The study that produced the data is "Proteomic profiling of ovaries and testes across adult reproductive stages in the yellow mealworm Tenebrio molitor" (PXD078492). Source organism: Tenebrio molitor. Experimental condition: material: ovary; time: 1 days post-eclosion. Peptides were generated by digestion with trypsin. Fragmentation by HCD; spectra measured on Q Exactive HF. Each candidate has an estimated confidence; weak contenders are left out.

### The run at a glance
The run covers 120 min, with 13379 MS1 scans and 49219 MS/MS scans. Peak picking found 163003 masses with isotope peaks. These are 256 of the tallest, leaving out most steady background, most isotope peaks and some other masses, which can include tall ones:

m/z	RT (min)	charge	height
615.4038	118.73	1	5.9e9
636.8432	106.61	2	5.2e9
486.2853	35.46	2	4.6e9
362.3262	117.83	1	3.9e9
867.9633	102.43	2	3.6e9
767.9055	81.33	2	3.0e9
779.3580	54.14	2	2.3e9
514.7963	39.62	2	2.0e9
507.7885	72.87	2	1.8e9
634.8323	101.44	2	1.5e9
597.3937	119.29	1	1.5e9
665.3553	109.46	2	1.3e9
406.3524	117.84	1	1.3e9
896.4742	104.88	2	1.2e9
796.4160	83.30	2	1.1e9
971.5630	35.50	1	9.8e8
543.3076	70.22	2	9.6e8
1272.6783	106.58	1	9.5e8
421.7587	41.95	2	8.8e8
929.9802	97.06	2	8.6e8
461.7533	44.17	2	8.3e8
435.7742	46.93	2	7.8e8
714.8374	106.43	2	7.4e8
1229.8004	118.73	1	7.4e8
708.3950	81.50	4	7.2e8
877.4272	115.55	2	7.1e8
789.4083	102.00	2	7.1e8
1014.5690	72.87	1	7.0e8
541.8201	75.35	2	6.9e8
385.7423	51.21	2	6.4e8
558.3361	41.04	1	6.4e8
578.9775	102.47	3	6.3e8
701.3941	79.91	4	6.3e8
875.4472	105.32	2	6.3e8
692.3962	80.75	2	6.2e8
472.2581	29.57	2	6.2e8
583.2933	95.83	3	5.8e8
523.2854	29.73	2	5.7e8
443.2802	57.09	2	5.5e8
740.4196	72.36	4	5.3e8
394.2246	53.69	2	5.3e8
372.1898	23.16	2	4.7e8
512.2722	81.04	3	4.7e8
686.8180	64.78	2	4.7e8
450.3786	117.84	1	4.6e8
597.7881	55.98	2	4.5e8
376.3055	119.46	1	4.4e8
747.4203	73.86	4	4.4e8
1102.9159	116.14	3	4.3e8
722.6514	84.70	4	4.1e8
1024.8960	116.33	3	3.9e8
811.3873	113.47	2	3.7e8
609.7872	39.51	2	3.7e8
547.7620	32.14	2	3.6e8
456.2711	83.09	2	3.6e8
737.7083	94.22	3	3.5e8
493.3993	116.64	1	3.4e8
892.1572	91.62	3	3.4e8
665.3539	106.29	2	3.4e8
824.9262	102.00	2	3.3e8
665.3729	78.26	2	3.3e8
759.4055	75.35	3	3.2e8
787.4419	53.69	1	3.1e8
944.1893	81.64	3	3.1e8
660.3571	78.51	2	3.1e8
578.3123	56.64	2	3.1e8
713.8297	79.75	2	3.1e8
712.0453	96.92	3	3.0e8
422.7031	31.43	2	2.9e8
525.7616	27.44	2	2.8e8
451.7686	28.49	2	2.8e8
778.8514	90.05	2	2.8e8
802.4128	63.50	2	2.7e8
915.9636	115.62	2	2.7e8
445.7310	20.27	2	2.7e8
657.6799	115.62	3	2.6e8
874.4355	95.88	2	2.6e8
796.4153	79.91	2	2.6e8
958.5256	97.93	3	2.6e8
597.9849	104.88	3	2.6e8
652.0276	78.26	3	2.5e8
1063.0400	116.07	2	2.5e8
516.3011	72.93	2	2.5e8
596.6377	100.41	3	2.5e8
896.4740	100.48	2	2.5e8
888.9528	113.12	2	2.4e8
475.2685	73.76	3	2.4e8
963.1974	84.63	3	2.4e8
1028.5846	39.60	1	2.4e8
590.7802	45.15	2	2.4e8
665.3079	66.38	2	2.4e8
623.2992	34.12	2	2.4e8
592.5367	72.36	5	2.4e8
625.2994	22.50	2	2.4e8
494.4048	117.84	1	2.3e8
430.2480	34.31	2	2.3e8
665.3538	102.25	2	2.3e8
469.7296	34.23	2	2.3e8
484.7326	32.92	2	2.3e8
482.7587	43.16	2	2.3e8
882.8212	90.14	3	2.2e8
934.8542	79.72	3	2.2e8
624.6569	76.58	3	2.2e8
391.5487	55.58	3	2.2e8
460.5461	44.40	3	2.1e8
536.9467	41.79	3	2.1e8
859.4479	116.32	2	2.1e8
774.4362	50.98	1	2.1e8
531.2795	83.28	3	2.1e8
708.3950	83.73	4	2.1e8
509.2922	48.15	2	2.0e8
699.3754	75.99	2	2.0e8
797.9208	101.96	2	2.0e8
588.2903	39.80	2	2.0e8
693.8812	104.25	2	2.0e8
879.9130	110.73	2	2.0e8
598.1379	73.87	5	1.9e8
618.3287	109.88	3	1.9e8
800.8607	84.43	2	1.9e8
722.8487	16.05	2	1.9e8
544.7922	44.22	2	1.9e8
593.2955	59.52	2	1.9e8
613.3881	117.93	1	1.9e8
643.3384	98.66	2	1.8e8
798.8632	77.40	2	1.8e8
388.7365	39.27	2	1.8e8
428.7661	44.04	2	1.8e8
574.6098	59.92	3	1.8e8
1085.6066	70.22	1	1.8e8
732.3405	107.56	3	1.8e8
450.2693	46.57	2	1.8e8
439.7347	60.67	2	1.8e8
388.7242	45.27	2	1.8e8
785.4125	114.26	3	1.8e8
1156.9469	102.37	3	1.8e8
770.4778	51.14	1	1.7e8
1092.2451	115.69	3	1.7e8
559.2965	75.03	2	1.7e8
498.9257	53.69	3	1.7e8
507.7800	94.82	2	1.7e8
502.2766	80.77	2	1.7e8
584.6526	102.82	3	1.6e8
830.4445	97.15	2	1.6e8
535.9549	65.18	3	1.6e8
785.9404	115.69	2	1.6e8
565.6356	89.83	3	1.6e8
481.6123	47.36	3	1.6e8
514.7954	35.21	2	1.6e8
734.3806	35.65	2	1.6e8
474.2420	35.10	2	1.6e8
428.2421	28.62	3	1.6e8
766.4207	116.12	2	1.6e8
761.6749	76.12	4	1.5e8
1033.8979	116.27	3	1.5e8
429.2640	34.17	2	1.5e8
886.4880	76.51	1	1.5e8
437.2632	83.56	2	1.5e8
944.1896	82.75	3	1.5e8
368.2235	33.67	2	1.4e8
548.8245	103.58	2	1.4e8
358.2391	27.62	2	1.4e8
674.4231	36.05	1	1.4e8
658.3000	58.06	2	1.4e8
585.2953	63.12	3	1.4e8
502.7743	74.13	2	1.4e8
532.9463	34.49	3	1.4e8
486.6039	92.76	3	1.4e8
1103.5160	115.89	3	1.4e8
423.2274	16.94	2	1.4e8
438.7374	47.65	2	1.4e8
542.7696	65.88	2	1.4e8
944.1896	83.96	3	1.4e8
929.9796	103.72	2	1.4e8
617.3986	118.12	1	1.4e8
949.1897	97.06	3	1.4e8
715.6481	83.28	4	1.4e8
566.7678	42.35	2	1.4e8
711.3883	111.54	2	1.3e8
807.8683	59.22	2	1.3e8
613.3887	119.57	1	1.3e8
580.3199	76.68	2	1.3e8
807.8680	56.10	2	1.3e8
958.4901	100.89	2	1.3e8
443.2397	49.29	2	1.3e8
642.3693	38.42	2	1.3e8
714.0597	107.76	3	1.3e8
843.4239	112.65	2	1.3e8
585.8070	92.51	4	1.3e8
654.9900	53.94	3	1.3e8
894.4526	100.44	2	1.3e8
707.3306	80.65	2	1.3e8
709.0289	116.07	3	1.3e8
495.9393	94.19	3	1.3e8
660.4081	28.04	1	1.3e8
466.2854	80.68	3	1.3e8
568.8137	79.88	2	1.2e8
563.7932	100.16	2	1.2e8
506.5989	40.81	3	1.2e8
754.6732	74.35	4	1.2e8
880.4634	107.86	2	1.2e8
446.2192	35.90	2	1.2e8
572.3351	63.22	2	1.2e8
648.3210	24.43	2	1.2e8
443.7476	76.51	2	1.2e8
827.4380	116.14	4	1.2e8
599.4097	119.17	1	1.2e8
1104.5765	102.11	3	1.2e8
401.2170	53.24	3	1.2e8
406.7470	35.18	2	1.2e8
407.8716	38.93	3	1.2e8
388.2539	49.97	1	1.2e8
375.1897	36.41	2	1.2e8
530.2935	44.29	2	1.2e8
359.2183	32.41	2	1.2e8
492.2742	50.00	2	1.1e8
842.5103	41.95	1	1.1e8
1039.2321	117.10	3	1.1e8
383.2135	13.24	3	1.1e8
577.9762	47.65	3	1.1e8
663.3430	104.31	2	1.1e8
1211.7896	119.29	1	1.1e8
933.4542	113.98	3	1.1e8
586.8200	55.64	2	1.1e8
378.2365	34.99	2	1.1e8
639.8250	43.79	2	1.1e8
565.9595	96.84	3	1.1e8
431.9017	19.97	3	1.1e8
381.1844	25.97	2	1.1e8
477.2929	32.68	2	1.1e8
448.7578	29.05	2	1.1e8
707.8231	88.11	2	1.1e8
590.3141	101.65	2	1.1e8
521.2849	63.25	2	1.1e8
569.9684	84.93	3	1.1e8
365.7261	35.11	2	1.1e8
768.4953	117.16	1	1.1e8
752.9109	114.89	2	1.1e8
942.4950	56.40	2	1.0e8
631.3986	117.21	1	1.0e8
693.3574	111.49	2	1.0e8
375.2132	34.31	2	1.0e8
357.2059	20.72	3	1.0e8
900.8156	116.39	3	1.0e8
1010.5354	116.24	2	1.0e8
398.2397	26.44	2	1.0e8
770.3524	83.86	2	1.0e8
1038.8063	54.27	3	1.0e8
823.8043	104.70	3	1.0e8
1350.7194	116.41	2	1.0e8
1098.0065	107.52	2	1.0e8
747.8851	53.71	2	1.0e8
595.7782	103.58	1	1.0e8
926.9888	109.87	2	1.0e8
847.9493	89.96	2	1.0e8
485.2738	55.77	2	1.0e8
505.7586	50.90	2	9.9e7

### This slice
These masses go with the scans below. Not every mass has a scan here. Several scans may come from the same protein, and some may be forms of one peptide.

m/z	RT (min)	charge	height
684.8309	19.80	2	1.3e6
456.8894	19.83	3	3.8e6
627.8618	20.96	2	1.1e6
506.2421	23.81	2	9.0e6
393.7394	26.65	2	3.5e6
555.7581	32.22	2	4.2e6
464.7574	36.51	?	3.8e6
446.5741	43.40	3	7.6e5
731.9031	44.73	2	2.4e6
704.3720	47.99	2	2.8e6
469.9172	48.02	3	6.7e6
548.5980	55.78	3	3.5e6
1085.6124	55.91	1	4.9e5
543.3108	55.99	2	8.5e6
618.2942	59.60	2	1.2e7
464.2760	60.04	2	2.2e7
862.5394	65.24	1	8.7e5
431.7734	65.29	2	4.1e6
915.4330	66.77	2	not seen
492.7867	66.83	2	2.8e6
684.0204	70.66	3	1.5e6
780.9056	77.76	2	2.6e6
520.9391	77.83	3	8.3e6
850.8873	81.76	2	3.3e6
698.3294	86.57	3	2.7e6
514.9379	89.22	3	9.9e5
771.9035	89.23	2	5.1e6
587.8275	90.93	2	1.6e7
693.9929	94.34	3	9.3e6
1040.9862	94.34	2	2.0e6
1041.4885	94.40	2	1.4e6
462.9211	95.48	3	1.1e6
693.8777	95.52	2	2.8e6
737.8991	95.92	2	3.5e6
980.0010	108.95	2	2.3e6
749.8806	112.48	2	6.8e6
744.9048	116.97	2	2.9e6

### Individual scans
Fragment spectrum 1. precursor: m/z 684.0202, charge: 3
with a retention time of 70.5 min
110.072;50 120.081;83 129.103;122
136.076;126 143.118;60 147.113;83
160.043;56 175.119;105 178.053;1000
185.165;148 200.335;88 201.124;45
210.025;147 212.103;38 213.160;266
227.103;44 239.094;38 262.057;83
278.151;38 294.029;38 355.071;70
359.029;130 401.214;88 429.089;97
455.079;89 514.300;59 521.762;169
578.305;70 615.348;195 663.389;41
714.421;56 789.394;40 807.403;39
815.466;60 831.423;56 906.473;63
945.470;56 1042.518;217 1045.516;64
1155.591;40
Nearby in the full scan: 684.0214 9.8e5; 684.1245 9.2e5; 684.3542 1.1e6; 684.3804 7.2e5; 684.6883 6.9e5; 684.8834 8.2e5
Assignments:
175.119: y1 +R
401.214: y3 +PE
514.300: y4 +L
615.348: y5 +T
714.421: y6 +V
815.466: y7 +T
1045.516: y9 +DD
807.403: b8
906.473: b9 +V
227.103: b2-NH3
789.394: b8-H2O
Candidate sequences:
* KDNPPPGTVVDDTVTLPER (99%)
Source protein: Uncharacterized protein (GEV33_000714, A0A8J6HWZ2)

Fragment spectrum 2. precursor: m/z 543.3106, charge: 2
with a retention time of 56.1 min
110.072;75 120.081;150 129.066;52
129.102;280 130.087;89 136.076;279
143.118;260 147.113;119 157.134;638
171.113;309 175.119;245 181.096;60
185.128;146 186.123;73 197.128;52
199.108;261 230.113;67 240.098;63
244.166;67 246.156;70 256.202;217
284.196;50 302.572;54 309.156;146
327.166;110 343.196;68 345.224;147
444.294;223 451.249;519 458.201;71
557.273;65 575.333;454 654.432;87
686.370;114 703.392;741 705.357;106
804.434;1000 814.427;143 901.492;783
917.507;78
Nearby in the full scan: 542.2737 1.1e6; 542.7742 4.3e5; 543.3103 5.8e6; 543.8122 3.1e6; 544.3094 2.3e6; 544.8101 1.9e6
Assignments:
175.119: y1 +R
246.156: y2 +A
345.224: y3 +V
444.294: y4 +V
575.333: y5 +M
703.392: y6 +Q
804.434: y7 +T
901.492: y8 +P
451.249: y8^2+
185.128: b2 +AI
686.370: y6-NH3
157.134: a2
143.118: int. VA-CO
171.113: int. VA
181.096: int. PT-H2O
199.108: int. PT
230.113: int. TQ
309.156: int. PTQ-H2O
327.166: int. PTQ
557.273: int. PTQMV
Candidate sequences:
* AIPTQMVVAR (99%)
Source protein: Uncharacterized protein (GEV33_000714, A0A8J6HWZ2)

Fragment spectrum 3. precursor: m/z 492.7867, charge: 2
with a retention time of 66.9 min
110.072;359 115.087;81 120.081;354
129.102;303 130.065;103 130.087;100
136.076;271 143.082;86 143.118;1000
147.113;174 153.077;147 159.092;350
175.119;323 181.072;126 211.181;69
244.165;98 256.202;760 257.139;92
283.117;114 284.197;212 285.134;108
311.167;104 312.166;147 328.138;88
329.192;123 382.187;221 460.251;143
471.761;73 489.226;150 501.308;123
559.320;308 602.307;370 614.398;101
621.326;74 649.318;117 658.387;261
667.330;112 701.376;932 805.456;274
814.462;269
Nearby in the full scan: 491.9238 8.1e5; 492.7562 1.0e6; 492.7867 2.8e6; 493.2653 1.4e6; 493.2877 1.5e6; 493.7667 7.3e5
Assignments:
175.119: y1 +R
329.192: y3 +PG
489.226: y4 +C[Carbamidomethyl]
602.307: y5 +L
701.376: y6 +V
814.462: y7 +L
284.197: b2 +[Carbamidomethyl]-LL
312.166: y3-NH3
143.118: a1
256.202: a2
Candidate sequences:
* [Carbamidomethyl]-LLVLC[Carbamidomethyl]PGR (85%)
Source protein: Uncharacterized protein (GEV33_000714, A0A8J6HWZ2)

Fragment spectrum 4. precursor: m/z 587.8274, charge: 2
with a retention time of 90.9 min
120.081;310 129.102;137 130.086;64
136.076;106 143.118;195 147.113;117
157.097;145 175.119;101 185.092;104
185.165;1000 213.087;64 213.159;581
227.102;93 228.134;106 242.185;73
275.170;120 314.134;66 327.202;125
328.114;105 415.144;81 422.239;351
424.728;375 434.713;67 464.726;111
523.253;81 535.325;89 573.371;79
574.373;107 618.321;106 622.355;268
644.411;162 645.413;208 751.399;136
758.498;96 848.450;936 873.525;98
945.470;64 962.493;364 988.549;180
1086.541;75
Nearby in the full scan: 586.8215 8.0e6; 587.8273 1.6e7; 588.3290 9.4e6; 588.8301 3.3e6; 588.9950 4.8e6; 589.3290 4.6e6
Assignments:
147.113: y1 +K
275.170: y3 +GA
422.239: y4 +F
535.325: y5 +I
622.355: y6 +S
751.399: y7 +E
848.450: y8 +P
424.728: y8^2+
962.493: y9 +N
213.159: b2 +VL
327.202: b3 +N
129.102: y1-H2O
130.086: y1-NH3
945.470: y9-NH3
185.165: a2
227.102: int. PE
228.134: int. LN
314.134: int. PES
120.081: imm. F
Candidate sequences:
* VLNPESIFGAK (99%)
Source protein: Uncharacterized protein (GEV33_000714, A0A8J6HWZ2)

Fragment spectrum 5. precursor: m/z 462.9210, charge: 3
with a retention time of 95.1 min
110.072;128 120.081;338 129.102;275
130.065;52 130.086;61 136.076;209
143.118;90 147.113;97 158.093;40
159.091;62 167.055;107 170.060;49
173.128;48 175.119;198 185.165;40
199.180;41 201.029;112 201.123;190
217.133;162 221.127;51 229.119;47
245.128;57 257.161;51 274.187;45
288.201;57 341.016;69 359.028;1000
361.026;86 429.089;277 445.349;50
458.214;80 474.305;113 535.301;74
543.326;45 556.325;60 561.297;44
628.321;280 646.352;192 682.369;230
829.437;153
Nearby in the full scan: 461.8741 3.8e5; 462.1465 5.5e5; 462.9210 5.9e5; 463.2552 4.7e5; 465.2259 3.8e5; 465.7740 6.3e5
Assignments:
175.119: y1 +R
274.187: y2 +V
474.305: y4 +SL
646.352: y6 +GD
458.214: b3 +RWD
628.321: b5 +LG
158.093: y1-NH3
257.161: y2-NH3
159.091: imm. W
Candidate sequences:
* RWDLGIGDSLVR (99%)
Source protein: Uncharacterized protein (GEV33_000714, A0A8J6HWZ2)

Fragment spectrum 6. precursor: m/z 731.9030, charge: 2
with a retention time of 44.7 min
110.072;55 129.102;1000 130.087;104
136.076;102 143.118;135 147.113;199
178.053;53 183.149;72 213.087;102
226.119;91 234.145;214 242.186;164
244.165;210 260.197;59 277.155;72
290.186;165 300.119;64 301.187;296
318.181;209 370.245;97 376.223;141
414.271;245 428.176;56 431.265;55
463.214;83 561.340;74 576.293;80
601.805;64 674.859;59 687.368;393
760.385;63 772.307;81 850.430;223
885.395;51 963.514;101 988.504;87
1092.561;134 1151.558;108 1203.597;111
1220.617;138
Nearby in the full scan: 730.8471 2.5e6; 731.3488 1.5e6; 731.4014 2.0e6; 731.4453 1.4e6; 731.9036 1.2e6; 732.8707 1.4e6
Assignments:
147.113: y1 +K
260.197: y2 +L
687.368: y6
850.430: y7 +Y
963.514: y8 +I
1092.561: y9 +E
1220.617: y10 +Q
674.859: y11^2+ +K
242.186: b2 +LK
370.245: b3 +Q
601.805: b10^2+
129.102: y1-H2O
130.087: y1-NH3
1203.597: y10-NH3
428.176: int. PNSE
136.076: imm. Y
Candidate sequences:
* LKQEIYPNSELK via the M+1 peak (99%)
Source protein: Uncharacterized protein (GEV33_000714, A0A8J6HWZ2)

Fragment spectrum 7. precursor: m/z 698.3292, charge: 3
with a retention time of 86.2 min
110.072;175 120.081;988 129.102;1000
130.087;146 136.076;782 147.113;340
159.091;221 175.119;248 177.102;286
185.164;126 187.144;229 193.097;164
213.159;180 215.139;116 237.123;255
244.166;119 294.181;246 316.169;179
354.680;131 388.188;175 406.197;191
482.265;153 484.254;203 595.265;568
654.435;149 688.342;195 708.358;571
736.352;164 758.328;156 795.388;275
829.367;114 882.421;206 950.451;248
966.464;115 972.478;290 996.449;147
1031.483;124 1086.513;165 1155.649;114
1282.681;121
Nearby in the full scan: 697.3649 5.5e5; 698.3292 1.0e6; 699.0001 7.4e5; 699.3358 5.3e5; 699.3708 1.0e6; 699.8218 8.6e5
Assignments:
147.113: y1 +K
294.181: y2 +F
482.265: y4 +ST
708.358: y6 +PE
354.680: y6^2+
795.388: y7 +S
882.421: y8 +S
736.352: b6
950.451: b8 +VD
129.102: y1-H2O
130.087: y1-NH3
237.123: a2
120.081: imm. F
136.076: imm. Y
Candidate sequences:
* TYKIDDVDFNSSPESTFK (99%)
Source protein: Uncharacterized protein (GEV33_000714, A0A8J6HWZ2)

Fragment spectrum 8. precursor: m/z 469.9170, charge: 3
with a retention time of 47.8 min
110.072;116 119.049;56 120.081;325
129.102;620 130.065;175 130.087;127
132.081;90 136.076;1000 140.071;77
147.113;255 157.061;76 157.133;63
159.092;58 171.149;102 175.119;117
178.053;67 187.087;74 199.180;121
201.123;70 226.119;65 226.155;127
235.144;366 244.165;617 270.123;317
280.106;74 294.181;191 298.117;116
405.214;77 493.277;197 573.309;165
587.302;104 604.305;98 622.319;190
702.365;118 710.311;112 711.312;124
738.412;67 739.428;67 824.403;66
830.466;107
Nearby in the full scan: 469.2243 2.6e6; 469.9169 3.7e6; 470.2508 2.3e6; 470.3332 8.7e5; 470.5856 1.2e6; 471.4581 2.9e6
Assignments:
147.113: y1 +K
244.165: y2 +P
702.365: y6
830.466: y7 +K
573.309: y10^2+ +DSI
129.102: y1-H2O
130.087: y1-NH3
226.155: y2-H2O
622.319: b11-H2O^2+
235.144: a2
201.123: int. SI
136.076: imm. Y
Candidate sequences:
* YVDSIKESELPK (90%)
Source protein: Uncharacterized protein (GEV33_000714, A0A8J6HWZ2)

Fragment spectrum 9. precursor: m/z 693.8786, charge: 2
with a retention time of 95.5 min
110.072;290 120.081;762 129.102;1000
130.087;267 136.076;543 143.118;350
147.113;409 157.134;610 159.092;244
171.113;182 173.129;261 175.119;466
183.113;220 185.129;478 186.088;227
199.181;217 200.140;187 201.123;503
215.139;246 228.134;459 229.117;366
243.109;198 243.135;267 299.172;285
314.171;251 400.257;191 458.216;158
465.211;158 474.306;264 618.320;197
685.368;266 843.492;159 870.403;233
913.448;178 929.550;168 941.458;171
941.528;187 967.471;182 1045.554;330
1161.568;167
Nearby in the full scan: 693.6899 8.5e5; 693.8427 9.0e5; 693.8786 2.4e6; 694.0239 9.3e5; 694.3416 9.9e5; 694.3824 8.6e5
The same neutral mass as scan 5, in a different charge state and at about the same time. Recurring here: scan 5's b3, y1 and y4.
Assignments:
175.119: y1 +R
474.306: y4 +SLV
929.550: y9
458.216: b3 +RWD
913.448: b8
685.368: prec-NH3^2+
159.092: imm. W
Candidate sequences:
* RWDLGIGDSLVR (90%)
Source protein: Uncharacterized protein (GEV33_000714, A0A8J6HWZ2)

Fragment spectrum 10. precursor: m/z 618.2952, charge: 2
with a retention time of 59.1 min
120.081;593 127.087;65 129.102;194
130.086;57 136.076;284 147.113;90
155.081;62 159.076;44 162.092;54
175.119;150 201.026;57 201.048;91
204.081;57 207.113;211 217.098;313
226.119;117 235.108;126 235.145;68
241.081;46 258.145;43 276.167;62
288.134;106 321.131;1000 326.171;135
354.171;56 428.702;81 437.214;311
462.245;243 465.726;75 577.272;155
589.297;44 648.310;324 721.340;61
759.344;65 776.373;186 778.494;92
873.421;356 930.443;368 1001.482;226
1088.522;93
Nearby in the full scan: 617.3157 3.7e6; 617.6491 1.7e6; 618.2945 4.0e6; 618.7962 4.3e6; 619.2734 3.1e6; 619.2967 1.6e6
Assignments:
175.119: y1 +R
276.167: y2 +T
462.245: y3 +W
577.272: y4 +D
648.310: y5 +A
776.373: y6 +Q
873.421: y7 +P
437.214: y7^2+
930.443: y8 +G
465.726: y8^2+
1001.482: y9 +A
1088.522: y10 +S
235.108: b2 +FS
759.344: y6-NH3
428.702: y7-NH3^2+
217.098: b2-H2O
288.134: b3-H2O
207.113: a2
127.087: int. GP-CO
155.081: int. GP
159.076: int. SA
226.119: int. PQ
120.081: imm. F
Candidate sequences:
* FSAGPQADWTR (99%)
Source protein: Uncharacterized protein (GEV33_000714, A0A8J6HWZ2)

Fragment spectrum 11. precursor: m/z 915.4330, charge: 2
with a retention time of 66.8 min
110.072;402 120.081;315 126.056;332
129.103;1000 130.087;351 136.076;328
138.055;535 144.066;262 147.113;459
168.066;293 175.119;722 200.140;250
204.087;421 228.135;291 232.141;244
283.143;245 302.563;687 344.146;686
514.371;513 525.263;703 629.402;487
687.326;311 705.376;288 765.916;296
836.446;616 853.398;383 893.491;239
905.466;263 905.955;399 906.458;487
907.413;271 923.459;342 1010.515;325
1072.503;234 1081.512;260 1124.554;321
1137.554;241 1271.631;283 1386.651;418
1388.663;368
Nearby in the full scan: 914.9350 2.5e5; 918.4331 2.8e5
Assignments:
147.113: y1 +K
836.446: y7
1010.515: y9 +SS
1124.554: y10 +N
1271.631: y11 +F
1386.651: y12 +D
344.146: b3 +IDD
129.103: y1-H2O
130.087: y1-NH3
905.466: y8-H2O
906.458: y8-NH3
120.081: imm. F
Candidate sequences:
* IDDVDFNSSPESTFKK via the M+1 peak (90%)
Source protein: Uncharacterized protein (GEV33_000714, A0A8J6HWZ2)

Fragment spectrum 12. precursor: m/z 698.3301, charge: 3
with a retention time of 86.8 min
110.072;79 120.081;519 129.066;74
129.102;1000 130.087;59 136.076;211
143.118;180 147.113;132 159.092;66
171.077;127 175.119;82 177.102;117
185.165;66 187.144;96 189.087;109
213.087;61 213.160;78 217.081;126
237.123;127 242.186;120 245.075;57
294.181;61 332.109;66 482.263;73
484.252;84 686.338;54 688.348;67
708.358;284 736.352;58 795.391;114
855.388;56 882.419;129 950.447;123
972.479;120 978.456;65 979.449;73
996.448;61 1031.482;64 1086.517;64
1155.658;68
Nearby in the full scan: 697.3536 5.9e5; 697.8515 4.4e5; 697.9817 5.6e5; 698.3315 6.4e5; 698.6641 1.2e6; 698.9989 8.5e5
The same precursor as scan 7. Shared peaks include that scan's b6, b8, y1, y2, y4, y6, y7 and y8.
Assignments:
147.113: y1 +K
294.181: y2 +F
482.263: y4 +ST
708.358: y6 +PE
795.391: y7 +S
882.419: y8 +S
736.352: b6
950.447: b8 +VD
129.102: y1-H2O
130.087: y1-NH3
978.456: y9-H2O
979.449: y9-NH3
237.123: a2
171.077: int. ST-H2O
189.087: int. ST
217.081: int. ES
242.186: int. KI
120.081: imm. F
136.076: imm. Y
Candidate sequences:
* TYKIDDVDFNSSPESTFK (99%)
Source protein: Uncharacterized protein (GEV33_000714, A0A8J6HWZ2)

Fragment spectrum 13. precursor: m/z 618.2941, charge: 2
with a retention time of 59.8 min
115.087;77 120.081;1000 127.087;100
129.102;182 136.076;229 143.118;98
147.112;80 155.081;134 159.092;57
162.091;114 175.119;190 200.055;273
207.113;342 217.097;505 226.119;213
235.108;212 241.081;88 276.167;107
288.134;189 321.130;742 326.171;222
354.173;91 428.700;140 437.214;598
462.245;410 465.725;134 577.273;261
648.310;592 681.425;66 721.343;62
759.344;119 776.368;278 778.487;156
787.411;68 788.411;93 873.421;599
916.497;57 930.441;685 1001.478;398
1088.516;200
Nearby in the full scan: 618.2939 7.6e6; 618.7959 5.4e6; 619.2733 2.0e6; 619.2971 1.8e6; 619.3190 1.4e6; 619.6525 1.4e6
The same precursor as scan 10. Shared peaks include that scan's y5, y6, y7, y7^2+, y8, y8^2+, y9 and y10.
Assignments:
175.119: y1 +R
276.167: y2 +T
462.245: y3 +W
577.273: y4 +D
648.310: y5 +A
776.368: y6 +Q
873.421: y7 +P
437.214: y7^2+
930.441: y8 +G
465.725: y8^2+
1001.478: y9 +A
1088.516: y10 +S
235.108: b2 +FS
759.344: y6-NH3
428.700: y7-NH3^2+
217.097: b2-H2O
288.134: b3-H2O
207.113: a2
127.087: int. GP-CO
155.081: int. GP
226.119: int. PQ
120.081: imm. F
159.092: imm. W
Candidate sequences:
* FSAGPQADWTR (99%)
Source protein: Uncharacterized protein (GEV33_000714, A0A8J6HWZ2)

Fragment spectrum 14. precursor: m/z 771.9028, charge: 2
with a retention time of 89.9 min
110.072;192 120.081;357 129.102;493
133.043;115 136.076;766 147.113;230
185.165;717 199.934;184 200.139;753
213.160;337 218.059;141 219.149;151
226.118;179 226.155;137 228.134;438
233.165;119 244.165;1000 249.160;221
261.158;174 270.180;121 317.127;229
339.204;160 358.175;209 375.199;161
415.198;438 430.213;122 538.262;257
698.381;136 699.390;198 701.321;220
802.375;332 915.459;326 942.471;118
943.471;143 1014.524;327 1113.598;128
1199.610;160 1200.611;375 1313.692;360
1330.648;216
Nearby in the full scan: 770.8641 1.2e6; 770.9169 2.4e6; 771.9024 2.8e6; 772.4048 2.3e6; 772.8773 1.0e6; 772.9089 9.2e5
Assignments:
147.113: y1 +K
261.158: y2 +N
375.199: y3 +N
538.262: y4 +Y
701.321: y5 +Y
802.375: y6 +T
915.459: y7 +L
1014.524: y8 +V
1113.598: y9 +V
1330.648: y11 +GC[Carbamidomethyl]
213.160: b2 +VI
270.180: b3 +G
430.213: b4 +C[Carbamidomethyl]
129.102: y1-H2O
358.175: y3-NH3
185.165: a2
218.059: int. GC[Carbamidomethyl]
317.127: int. GC[Carbamidomethyl]V
133.043: imm. C(cam)
136.076: imm. Y
Candidate sequences:
* VIGC[Carbamidomethyl]VVLTYYNNK (99%)
Source protein: Uncharacterized protein (GEV33_000714, A0A8J6HWZ2)

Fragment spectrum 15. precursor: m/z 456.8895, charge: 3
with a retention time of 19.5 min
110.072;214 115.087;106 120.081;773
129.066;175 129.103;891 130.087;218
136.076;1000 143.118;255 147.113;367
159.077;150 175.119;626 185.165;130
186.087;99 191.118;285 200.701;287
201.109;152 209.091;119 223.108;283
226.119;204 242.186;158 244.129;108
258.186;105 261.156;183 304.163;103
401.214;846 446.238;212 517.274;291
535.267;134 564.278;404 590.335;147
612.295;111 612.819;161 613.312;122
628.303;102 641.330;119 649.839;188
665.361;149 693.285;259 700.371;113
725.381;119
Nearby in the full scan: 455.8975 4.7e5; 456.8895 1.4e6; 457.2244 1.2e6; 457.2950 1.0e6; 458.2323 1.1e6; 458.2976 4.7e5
Assignments:
175.119: y1 +R
304.163: y2 +E
401.214: y3 +P
201.109: y3^2+
564.278: y4 +Y
136.076: imm. Y
Candidate sequences:
* YKDVNGQYPER (90%)
Source protein: Uncharacterized protein (GEV33_000714, A0A8J6HWZ2)

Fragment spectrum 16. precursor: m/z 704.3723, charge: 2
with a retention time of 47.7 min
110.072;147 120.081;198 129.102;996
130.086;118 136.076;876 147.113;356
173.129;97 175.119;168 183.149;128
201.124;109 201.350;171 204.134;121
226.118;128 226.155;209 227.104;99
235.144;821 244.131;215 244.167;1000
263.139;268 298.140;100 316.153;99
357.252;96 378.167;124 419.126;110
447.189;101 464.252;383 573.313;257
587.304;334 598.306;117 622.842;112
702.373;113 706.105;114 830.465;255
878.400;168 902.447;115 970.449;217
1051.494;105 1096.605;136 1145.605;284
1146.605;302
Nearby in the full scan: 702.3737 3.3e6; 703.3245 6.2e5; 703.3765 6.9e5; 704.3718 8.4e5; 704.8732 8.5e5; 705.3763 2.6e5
The same neutral mass as scan 8, at another charge and at about the same time. The peaks in common include that scan's y1, y2, y6, y7 and y10^2+.
Assignments:
147.113: y1 +K
244.167: y2 +P
357.252: y3 +L
702.373: y6 +ESE
830.465: y7 +K
1145.605: y10 +DSI
573.313: y10^2+
622.842: y11^2+ +V
263.139: b2 +YV
378.167: b3 +D
1051.494: b9
129.102: y1-H2O
130.086: y1-NH3
226.155: y2-H2O
447.189: b4-H2O
235.144: a2
173.129: int. SI-CO
201.124: int. SI
298.140: int. DSI-H2O
316.153: int. DSI
136.076: imm. Y
1146.605: y10 isotope
Candidate sequences:
* YVDSIKESELPK (99%)
Source protein: Uncharacterized protein (GEV33_000714, A0A8J6HWZ2)

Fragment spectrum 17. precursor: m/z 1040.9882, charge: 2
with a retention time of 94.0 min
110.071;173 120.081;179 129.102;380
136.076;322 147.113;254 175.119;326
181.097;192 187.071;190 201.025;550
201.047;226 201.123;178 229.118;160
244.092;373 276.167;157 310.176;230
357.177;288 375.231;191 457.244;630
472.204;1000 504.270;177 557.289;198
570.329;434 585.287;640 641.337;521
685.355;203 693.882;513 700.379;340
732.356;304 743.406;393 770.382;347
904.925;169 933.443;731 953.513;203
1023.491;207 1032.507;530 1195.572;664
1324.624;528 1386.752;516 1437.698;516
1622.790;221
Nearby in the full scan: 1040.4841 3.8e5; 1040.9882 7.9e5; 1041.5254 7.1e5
Assignments:
175.119: y1 +R
276.167: y2 +T
375.231: y3 +V
504.270: y4 +E
641.337: y5 +H
770.382: y6 +E
933.443: y7 +Y
1032.507: y8 +V
1195.572: y9 +Y
1324.624: y10 +E
1437.698: y11 +L
1622.790: y13 +GQ
904.925: y15^2+ +GE
244.092: int. GEG
110.071: imm. H
136.076: imm. Y
Candidate sequences:
* DGVGEGQLEYVYEHEVTR via the M+1 peak (99%)
Source protein: Uncharacterized protein (GEV33_000714, A0A8J6HWZ2)

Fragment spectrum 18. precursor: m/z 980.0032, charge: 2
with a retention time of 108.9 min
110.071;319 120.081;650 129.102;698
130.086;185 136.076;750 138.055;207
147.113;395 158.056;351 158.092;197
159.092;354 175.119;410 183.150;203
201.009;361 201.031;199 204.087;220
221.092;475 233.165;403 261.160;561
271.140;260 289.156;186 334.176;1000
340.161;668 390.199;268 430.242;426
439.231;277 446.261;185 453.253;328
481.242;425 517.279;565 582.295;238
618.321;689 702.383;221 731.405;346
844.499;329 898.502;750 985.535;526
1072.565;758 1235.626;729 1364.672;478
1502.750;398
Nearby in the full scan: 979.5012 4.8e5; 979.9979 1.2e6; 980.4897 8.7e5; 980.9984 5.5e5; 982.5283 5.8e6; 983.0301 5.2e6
Assignments:
147.113: y1 +K
446.261: y4 +EAV
702.383: y7 +NAA
898.502: y9 +PV
985.535: y10 +S
1072.565: y11 +S
1235.626: y12 +Y
618.321: y12^2+
1364.672: y13 +E
221.092: b2 +GY
334.176: b3 +I
481.242: b4 +F
129.102: y1-H2O
130.086: y1-NH3
453.253: a4
233.165: int. IF-CO
261.160: int. IF
120.081: imm. F
136.076: imm. Y
Candidate sequences:
* GYIFLEYSSPVNAAEAVK via the M+1 peak (99%)
Source protein: Eukaryotic translation initiation factor 3 subunit B (GEV33_012416, A0A8J6H9T2)

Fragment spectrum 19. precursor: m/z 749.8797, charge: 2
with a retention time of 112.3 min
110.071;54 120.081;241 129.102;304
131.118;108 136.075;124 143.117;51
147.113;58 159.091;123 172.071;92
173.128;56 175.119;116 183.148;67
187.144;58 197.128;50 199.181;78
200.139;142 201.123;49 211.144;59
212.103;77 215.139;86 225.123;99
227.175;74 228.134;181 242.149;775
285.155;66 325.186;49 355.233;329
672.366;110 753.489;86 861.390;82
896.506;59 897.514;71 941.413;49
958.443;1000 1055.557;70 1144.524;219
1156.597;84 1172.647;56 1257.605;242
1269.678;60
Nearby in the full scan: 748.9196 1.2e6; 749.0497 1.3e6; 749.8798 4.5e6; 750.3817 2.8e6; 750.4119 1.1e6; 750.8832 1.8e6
Assignments:
175.119: y1 +R
861.390: y7
958.443: y8 +P
1144.524: y9 +W
1257.605: y10 +L
242.149: b2 +IQ
355.233: b3 +L
941.413: y8-NH3
225.123: b2-NH3
120.081: imm. F
136.075: imm. Y
159.091: imm. W
Candidate sequences:
* IQLWPGYFTSMR (90%)
Source protein: Uncharacterized protein (GEV33_000714, A0A8J6HWZ2)

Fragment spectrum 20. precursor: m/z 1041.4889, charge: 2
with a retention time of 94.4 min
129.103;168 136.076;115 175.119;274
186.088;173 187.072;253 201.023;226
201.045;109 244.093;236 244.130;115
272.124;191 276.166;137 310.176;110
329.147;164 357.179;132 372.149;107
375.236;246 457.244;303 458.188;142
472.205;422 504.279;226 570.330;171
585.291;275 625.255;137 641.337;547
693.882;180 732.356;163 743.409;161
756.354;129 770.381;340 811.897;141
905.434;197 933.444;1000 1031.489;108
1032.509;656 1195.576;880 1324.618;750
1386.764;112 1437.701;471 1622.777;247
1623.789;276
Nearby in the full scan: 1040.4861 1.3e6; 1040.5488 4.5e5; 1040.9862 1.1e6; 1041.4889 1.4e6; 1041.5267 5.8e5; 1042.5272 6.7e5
Assignments:
175.119: y1 +R
276.166: y2 +T
375.236: y3 +V
504.279: y4 +E
641.337: y5 +H
770.381: y6 +E
933.444: y7 +Y
1032.509: y8 +V
1195.576: y9 +Y
1324.618: y10 +E
1437.701: y11 +L
1622.777: y13 +GQ
811.897: y13^2+
272.124: b3 +DGV
329.147: b4 +G
458.188: b5 +E
756.354: b8 +GQL
625.255: b7-H2O
244.130: a3
1031.489: prec-H2O^2+
186.088: int. GQ
187.072: int. GE
244.093: int. GEG
372.149: int. GEGQ
136.076: imm. Y
1623.789: y13 isotope
Candidate sequences:
* DGVGEGQLEYVYEHEVTR via the M+2 peak (99%)
Source protein: Uncharacterized protein (GEV33_000714, A0A8J6HWZ2)

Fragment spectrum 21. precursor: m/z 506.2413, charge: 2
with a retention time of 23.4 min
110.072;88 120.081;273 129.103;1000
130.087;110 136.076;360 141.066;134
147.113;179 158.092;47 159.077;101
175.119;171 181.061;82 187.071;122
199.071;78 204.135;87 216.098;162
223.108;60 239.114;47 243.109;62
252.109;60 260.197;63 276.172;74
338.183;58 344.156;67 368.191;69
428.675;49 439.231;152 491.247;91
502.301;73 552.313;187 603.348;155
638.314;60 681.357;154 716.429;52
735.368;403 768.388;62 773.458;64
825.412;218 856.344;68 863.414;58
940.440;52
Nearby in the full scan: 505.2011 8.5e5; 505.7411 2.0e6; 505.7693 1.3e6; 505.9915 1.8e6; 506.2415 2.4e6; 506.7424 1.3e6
Assignments:
175.119: y1 +R
338.183: y2 +Y
439.231: y3 +T
552.313: y4 +I
681.357: y5 +E
768.388: y6 +S
825.412: y7 +G
940.440: y8 +D
187.071: b2 +AD
158.092: y1-NH3
159.077: a2
216.098: a3
136.076: imm. Y
Candidate sequences:
* ADGSEITYR (99%)
Source protein: Uncharacterized protein (GEV33_000714, A0A8J6HWZ2)

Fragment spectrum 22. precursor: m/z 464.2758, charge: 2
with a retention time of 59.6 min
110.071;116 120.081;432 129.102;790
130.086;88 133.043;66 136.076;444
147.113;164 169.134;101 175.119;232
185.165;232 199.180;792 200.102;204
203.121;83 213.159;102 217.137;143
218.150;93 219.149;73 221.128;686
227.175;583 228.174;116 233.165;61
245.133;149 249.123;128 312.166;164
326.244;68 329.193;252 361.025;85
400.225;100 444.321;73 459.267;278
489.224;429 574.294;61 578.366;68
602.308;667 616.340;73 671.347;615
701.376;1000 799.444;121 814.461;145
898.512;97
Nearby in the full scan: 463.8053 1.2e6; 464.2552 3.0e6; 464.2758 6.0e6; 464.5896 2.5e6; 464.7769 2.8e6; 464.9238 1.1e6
Relative to scan 3, the neutral mass is about 57.02 Da lighter. Recurring here: scan 3's y1, y3, y4, y5, y6 and y7. Moved by the same mass: that scan's b2 to 227.175.
Assignments:
175.119: y1 +R
329.193: y3 +PG
489.224: y4 +C[Carbamidomethyl]
602.308: y5 +L
701.376: y6 +V
814.461: y7 +L
227.175: b2 +LL
326.244: b3 +V
312.166: y3-NH3
199.180: a2
185.165: int. LV-CO
213.159: int. LV
133.043: imm. C(cam)
Candidate sequences:
* LLVLC[Carbamidomethyl]PGR (99%)
Source protein: Uncharacterized protein (GEV33_000714, A0A8J6HWZ2)

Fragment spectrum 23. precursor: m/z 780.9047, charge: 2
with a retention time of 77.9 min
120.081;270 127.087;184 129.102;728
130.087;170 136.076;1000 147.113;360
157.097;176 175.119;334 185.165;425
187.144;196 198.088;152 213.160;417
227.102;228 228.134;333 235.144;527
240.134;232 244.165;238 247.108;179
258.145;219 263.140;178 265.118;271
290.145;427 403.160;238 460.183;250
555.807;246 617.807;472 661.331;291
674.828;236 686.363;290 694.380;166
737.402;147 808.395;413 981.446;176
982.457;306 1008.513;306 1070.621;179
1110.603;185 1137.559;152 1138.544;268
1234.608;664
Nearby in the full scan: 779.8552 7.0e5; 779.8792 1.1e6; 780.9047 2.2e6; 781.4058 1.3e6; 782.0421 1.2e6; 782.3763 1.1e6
Against scan 4, the neutral mass is about 386.15 Da heavier. Shared peaks include that scan's b2. Moved by the same mass: scan 4's y3 to 661.331 (y6 here), y4 to 808.395 (y7 here), y6 to 1008.513 (y9 here), y7 to 1137.559 (y10 here), y8 to 1234.608 (y11 here).
Assignments:
175.119: y1 +R
290.145: y2 +D
661.331: y6
808.395: y7 +F
1008.513: y9 +SI
1137.559: y10 +E
1234.608: y11 +P
617.807: y11^2+
674.828: y12^2+ +N
213.160: b2 +VL
185.165: a2
120.081: imm. F
Candidate sequences:
* VLNPESIFGAKDDR (99%)
Source protein: Uncharacterized protein (GEV33_000714, A0A8J6HWZ2)

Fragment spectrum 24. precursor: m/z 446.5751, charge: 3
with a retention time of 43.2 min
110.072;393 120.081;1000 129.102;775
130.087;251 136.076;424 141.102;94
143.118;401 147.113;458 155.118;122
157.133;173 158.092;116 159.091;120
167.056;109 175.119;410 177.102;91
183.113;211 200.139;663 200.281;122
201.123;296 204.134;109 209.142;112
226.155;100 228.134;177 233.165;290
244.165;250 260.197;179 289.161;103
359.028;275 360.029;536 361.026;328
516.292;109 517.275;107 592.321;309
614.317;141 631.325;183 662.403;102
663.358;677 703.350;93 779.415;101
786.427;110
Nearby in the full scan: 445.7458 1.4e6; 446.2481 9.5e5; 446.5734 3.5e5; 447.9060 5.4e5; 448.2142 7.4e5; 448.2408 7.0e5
Assignments: none made
Candidate sequences: not identified

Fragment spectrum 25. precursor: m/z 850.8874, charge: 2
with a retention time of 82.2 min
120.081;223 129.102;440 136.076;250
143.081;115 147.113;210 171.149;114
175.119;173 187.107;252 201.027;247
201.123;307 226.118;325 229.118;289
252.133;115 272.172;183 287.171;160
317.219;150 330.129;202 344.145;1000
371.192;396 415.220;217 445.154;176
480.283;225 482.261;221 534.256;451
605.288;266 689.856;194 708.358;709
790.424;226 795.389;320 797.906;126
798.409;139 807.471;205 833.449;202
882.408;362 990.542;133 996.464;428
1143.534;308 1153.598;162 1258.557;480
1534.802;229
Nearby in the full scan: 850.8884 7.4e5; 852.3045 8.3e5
Against scan 7, the neutral mass is about 392.21 Da lighter. Recurring here: scan 7's y1, y4, y6 and y7. Shifted by that mass: that scan's b6 to 344.145 (b3 here).
Assignments:
147.113: y1 +K
482.261: y4 +STF
708.358: y6 +PE
795.389: y7 +S
996.464: y9 +NS
1143.534: y10 +F
1258.557: y11 +D
229.118: b2 +ID
344.145: b3 +D
129.102: y1-H2O
201.123: a2
330.129: int. DDV
445.154: int. DDVD
120.081: imm. F
Candidate sequences:
* IDDVDFNSSPESTFK (99%)
Source protein: Uncharacterized protein (GEV33_000714, A0A8J6HWZ2)

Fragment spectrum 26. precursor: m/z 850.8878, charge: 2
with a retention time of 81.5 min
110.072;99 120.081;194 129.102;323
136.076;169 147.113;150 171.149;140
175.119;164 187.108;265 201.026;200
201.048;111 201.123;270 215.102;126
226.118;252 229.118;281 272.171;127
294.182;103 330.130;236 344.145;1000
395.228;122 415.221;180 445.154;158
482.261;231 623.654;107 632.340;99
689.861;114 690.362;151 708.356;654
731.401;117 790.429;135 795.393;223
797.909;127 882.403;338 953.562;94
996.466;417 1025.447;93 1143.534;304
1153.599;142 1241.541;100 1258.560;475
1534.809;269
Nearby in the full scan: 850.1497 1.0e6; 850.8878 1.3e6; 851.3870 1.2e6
Same precursor as scan 25. Recurring here: scan 25's b3, y1, y4, y6, y7, y9, y10 and y11.
Assignments:
147.113: y1 +K
294.182: y2 +F
395.228: y3 +T
482.261: y4 +S
708.356: y6 +PE
795.393: y7 +S
996.466: y9 +NS
1143.534: y10 +F
1258.560: y11 +D
229.118: b2 +ID
344.145: b3 +D
129.102: y1-H2O
1241.541: y11-NH3
201.123: a2
187.108: int. DV-CO
215.102: int. DV
330.130: int. DDV
445.154: int. DDVD
120.081: imm. F
Candidate sequences:
* IDDVDFNSSPESTFK (99%)
Source protein: Uncharacterized protein (GEV33_000714, A0A8J6HWZ2)

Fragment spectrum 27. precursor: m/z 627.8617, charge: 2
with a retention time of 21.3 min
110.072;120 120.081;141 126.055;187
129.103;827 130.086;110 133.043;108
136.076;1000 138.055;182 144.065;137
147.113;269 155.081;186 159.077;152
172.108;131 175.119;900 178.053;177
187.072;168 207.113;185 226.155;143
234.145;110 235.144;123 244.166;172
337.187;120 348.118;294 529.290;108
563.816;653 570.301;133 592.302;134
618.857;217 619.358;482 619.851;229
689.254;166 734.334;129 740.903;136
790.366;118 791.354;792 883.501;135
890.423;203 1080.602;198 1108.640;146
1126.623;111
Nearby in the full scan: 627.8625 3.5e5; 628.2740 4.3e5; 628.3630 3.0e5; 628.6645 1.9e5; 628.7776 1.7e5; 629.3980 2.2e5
Assignments:
175.119: y1 +R
1126.623: y9
563.816: y9^2+
226.155: b2 +KP
1080.602: b9
883.501: y7-NH3
337.187: b3-H2O
618.857: prec-H2O^2+
Candidate sequences:
* KPEVVEEIRR (60%)
Source protein: Uncharacterized protein (GEV33_000714, A0A8J6HWZ2), if the peptide is right

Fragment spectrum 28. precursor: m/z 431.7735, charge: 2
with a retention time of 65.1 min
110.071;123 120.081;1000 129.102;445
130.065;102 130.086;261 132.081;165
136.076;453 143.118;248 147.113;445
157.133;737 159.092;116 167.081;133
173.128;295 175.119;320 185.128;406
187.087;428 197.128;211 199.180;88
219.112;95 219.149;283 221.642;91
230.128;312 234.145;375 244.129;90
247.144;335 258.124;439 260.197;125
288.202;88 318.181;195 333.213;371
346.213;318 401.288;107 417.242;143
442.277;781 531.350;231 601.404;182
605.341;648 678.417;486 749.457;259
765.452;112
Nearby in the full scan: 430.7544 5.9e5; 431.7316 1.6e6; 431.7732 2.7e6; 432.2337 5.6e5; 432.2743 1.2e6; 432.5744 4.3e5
Assignments:
147.113: y1 +K
234.145: y2 +S
333.213: y3 +V
531.350: y5 +VV
678.417: y6 +F
749.457: y7 +A
185.128: b2 +LA
129.102: y1-H2O
130.086: y1-NH3
157.133: a2
318.181: int. AFV
346.213: int. FVV
120.081: imm. F
Candidate sequences:
* LAFVVVSK (99%)
Source protein: Uncharacterized protein (GEV33_000714, A0A8J6HWZ2)

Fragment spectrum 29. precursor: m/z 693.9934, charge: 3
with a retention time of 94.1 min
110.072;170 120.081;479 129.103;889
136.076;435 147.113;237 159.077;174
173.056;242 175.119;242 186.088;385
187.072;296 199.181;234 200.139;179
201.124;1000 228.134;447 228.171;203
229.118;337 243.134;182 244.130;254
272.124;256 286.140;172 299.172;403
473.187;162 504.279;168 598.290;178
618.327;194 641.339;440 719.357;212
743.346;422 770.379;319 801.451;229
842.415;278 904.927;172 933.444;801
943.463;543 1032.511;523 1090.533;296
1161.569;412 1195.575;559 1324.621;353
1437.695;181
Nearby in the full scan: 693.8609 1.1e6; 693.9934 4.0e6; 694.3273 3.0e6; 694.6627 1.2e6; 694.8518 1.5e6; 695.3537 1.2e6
Assignments:
175.119: y1 +R
504.279: y4 +EVT
641.339: y5 +H
770.379: y6 +E
933.444: y7 +Y
1032.511: y8 +V
1195.575: y9 +Y
598.290: y9^2+
1324.621: y10 +E
1437.695: y11 +L
719.357: y11^2+
904.927: y15^2+
173.056: b2 +DG
272.124: b3 +V
244.130: a3
159.077: int. GE-CO
186.088: int. GQ
187.072: int. GE
201.124: int. VT
229.118: int. EV
243.134: int. LE
286.140: int. VGE
299.172: int. GQL
110.072: imm. H
136.076: imm. Y
Candidate sequences:
* DGVGEGQLEYVYEHEVTR (99%)
Source protein: Uncharacterized protein (GEV33_000714, A0A8J6HWZ2)

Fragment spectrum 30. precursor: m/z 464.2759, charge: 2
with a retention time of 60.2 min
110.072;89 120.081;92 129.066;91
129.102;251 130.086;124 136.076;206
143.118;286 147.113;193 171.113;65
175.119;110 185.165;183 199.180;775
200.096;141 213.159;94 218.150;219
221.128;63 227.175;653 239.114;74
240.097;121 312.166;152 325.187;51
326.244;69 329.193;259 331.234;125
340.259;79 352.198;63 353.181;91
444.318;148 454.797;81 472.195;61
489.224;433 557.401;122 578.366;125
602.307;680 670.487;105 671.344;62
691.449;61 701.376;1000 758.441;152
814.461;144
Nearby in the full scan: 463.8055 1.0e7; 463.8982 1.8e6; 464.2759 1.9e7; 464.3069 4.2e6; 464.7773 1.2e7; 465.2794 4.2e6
The same precursor as scan 22. Recurring here: scan 22's b2, b3, y1, y3, y4, y5, y6 and y7.
Assignments:
175.119: y1 +R
329.193: y3 +PG
489.224: y4 +C[Carbamidomethyl]
602.307: y5 +L
701.376: y6 +V
814.461: y7 +L
227.175: b2 +LL
326.244: b3 +V
312.166: y3-NH3
472.195: y4-NH3
199.180: a2
185.165: int. LV-CO
213.159: int. LV
Candidate sequences:
* LLVLC[Carbamidomethyl]PGR (99%)
Source protein: Uncharacterized protein (GEV33_000714, A0A8J6HWZ2)

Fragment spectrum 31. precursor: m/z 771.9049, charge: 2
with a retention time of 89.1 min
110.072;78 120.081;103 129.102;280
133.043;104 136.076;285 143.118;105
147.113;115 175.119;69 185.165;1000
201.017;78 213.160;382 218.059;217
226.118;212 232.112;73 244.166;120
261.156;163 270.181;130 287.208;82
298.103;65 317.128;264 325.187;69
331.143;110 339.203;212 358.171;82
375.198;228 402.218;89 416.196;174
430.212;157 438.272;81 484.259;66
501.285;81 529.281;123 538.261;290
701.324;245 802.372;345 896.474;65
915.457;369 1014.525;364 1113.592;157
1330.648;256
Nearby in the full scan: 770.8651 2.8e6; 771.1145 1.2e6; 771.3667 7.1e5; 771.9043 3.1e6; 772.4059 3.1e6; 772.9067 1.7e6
The same precursor as scan 14. Recurring here: scan 14's y3, y4, y5, y6, y7, y8, y9 and y11.
Assignments:
147.113: y1 +K
261.156: y2 +N
375.198: y3 +N
538.261: y4 +Y
701.324: y5 +Y
802.372: y6 +T
915.457: y7 +L
1014.525: y8 +V
1113.592: y9 +V
1330.648: y11 +GC[Carbamidomethyl]
213.160: b2 +VI
270.181: b3 +G
430.212: b4 +C[Carbamidomethyl]
529.281: b5 +V
129.102: y1-H2O
358.171: y3-NH3
185.165: a2
402.218: a4
501.285: a5
218.059: int. GC[Carbamidomethyl]
317.128: int. GC[Carbamidomethyl]V
331.143: int. IGC[Carbamidomethyl]
416.196: int. GC[Carbamidomethyl]VV
133.043: imm. C(cam)
136.076: imm. Y
Candidate sequences:
* VIGC[Carbamidomethyl]VVLTYYNNK (99%)
Source protein: Uncharacterized protein (GEV33_000714, A0A8J6HWZ2)

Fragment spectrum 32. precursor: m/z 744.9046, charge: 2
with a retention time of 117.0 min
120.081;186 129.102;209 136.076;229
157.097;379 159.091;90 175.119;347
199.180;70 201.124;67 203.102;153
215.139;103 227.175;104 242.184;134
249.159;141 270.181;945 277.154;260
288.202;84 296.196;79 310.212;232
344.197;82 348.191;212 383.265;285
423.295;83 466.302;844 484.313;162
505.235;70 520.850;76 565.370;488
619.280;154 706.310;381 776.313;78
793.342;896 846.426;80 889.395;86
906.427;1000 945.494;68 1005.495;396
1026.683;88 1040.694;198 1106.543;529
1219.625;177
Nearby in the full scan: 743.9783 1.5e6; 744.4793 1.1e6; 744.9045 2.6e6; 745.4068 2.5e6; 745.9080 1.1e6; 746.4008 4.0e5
Assignments:
175.119: y1 +R
505.235: y4 +SQD
619.280: y5 +N
706.310: y6 +S
793.342: y7 +S
906.427: y8 +L
1005.495: y9 +V
1106.543: y10 +T
1219.625: y11 +L
157.097: b1 +[Carbamyl]-L
270.181: b2 +I
383.265: b3 +L
484.313: b4 +T
776.313: y7-NH3
889.395: y8-NH3
466.302: b4-H2O
565.370: b5-H2O
129.102: a1
242.184: a2
199.180: int. IL-CO
201.124: int. TV
215.139: int. LT
227.175: int. IL
Candidate sequences:
* [Carbamyl]-LILTVLSSNSQDR (90%)
Source protein: Uncharacterized protein (GEV33_000714, A0A8J6HWZ2)

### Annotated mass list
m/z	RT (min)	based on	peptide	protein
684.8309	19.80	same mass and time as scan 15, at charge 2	YKDVNGQYPER	Uncharacterized protein (A0A8J6HWZ2)
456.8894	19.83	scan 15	YKDVNGQYPER	Uncharacterized protein (A0A8J6HWZ2)
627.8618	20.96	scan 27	KPEVVEEIRR (uncertain)	Uncharacterized protein (A0A8J6HWZ2), if the peptide is right
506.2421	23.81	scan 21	ADGSEITYR	Uncharacterized protein (A0A8J6HWZ2)
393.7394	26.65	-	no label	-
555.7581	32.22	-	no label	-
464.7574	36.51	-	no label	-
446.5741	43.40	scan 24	no label	-
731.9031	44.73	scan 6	LKQEIYPNSELK via the M+1 peak	Uncharacterized protein (A0A8J6HWZ2)
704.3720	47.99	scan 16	YVDSIKESELPK	Uncharacterized protein (A0A8J6HWZ2)
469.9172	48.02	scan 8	YVDSIKESELPK	Uncharacterized protein (A0A8J6HWZ2)
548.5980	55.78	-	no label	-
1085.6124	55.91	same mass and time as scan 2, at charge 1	AIPTQMVVAR	Uncharacterized protein (A0A8J6HWZ2)
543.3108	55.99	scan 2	AIPTQMVVAR	Uncharacterized protein (A0A8J6HWZ2)
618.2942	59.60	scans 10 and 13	FSAGPQADWTR	Uncharacterized protein (A0A8J6HWZ2)
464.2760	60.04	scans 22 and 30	LLVLC[Carbamidomethyl]PGR	Uncharacterized protein (A0A8J6HWZ2)
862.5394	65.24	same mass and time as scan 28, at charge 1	LAFVVVSK	Uncharacterized protein (A0A8J6HWZ2)
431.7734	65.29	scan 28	LAFVVVSK	Uncharacterized protein (A0A8J6HWZ2)
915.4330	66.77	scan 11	IDDVDFNSSPESTFKK via the M+1 peak	Uncharacterized protein (A0A8J6HWZ2)
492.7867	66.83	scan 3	[Carbamidomethyl]-LLVLC[Carbamidomethyl]PGR	Uncharacterized protein (A0A8J6HWZ2)
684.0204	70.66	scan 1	KDNPPPGTVVDDTVTLPER	Uncharacterized protein (A0A8J6HWZ2)
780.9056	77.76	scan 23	VLNPESIFGAKDDR	Uncharacterized protein (A0A8J6HWZ2)
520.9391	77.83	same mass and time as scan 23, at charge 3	VLNPESIFGAKDDR	Uncharacterized protein (A0A8J6HWZ2)
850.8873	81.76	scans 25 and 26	IDDVDFNSSPESTFK	Uncharacterized protein (A0A8J6HWZ2)
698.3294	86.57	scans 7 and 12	TYKIDDVDFNSSPESTFK	Uncharacterized protein (A0A8J6HWZ2)
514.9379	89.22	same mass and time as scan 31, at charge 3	VIGC[Carbamidomethyl]VVLTYYNNK	Uncharacterized protein (A0A8J6HWZ2)
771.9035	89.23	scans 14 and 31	VIGC[Carbamidomethyl]VVLTYYNNK	Uncharacterized protein (A0A8J6HWZ2)
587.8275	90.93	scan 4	VLNPESIFGAK	Uncharacterized protein (A0A8J6HWZ2)
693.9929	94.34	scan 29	DGVGEGQLEYVYEHEVTR	Uncharacterized protein (A0A8J6HWZ2)
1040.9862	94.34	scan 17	DGVGEGQLEYVYEHEVTR via the M+1 peak	Uncharacterized protein (A0A8J6HWZ2)
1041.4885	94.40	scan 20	DGVGEGQLEYVYEHEVTR via the M+2 peak	Uncharacterized protein (A0A8J6HWZ2)
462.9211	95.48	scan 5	RWDLGIGDSLVR	Uncharacterized protein (A0A8J6HWZ2)
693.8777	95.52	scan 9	RWDLGIGDSLVR	Uncharacterized protein (A0A8J6HWZ2)
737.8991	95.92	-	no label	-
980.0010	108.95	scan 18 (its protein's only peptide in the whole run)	GYIFLEYSSPVNAAEAVK via the M+1 peak	Eukaryotic translation initiation factor 3 subunit B (A0A8J6H9T2) (rests on one peptide)
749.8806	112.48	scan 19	IQLWPGYFTSMR	Uncharacterized protein (A0A8J6HWZ2)
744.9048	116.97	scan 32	[Carbamyl]-LILTVLSSNSQDR	Uncharacterized protein (A0A8J6HWZ2)

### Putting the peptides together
- Scans 1, 2, 3, 4, 5, 6, 7, 8, 9, 10, 11, 12, 13, 14, 15, 16, 17, 19, 20, 21, 22, 23, 25, 26, 28, 29, 30, 31 and 32: 19 peptides of Uncharacterized protein (GEV33_000714, A0A8J6HWZ2). These scans cover residues 24-35, 78-118, 214-225, 230-254, 270-277, 319-343, 356-365, 461-471, 477-494, 499-518 and 529-547 of its 547 residues. Scan 27 may belong here too.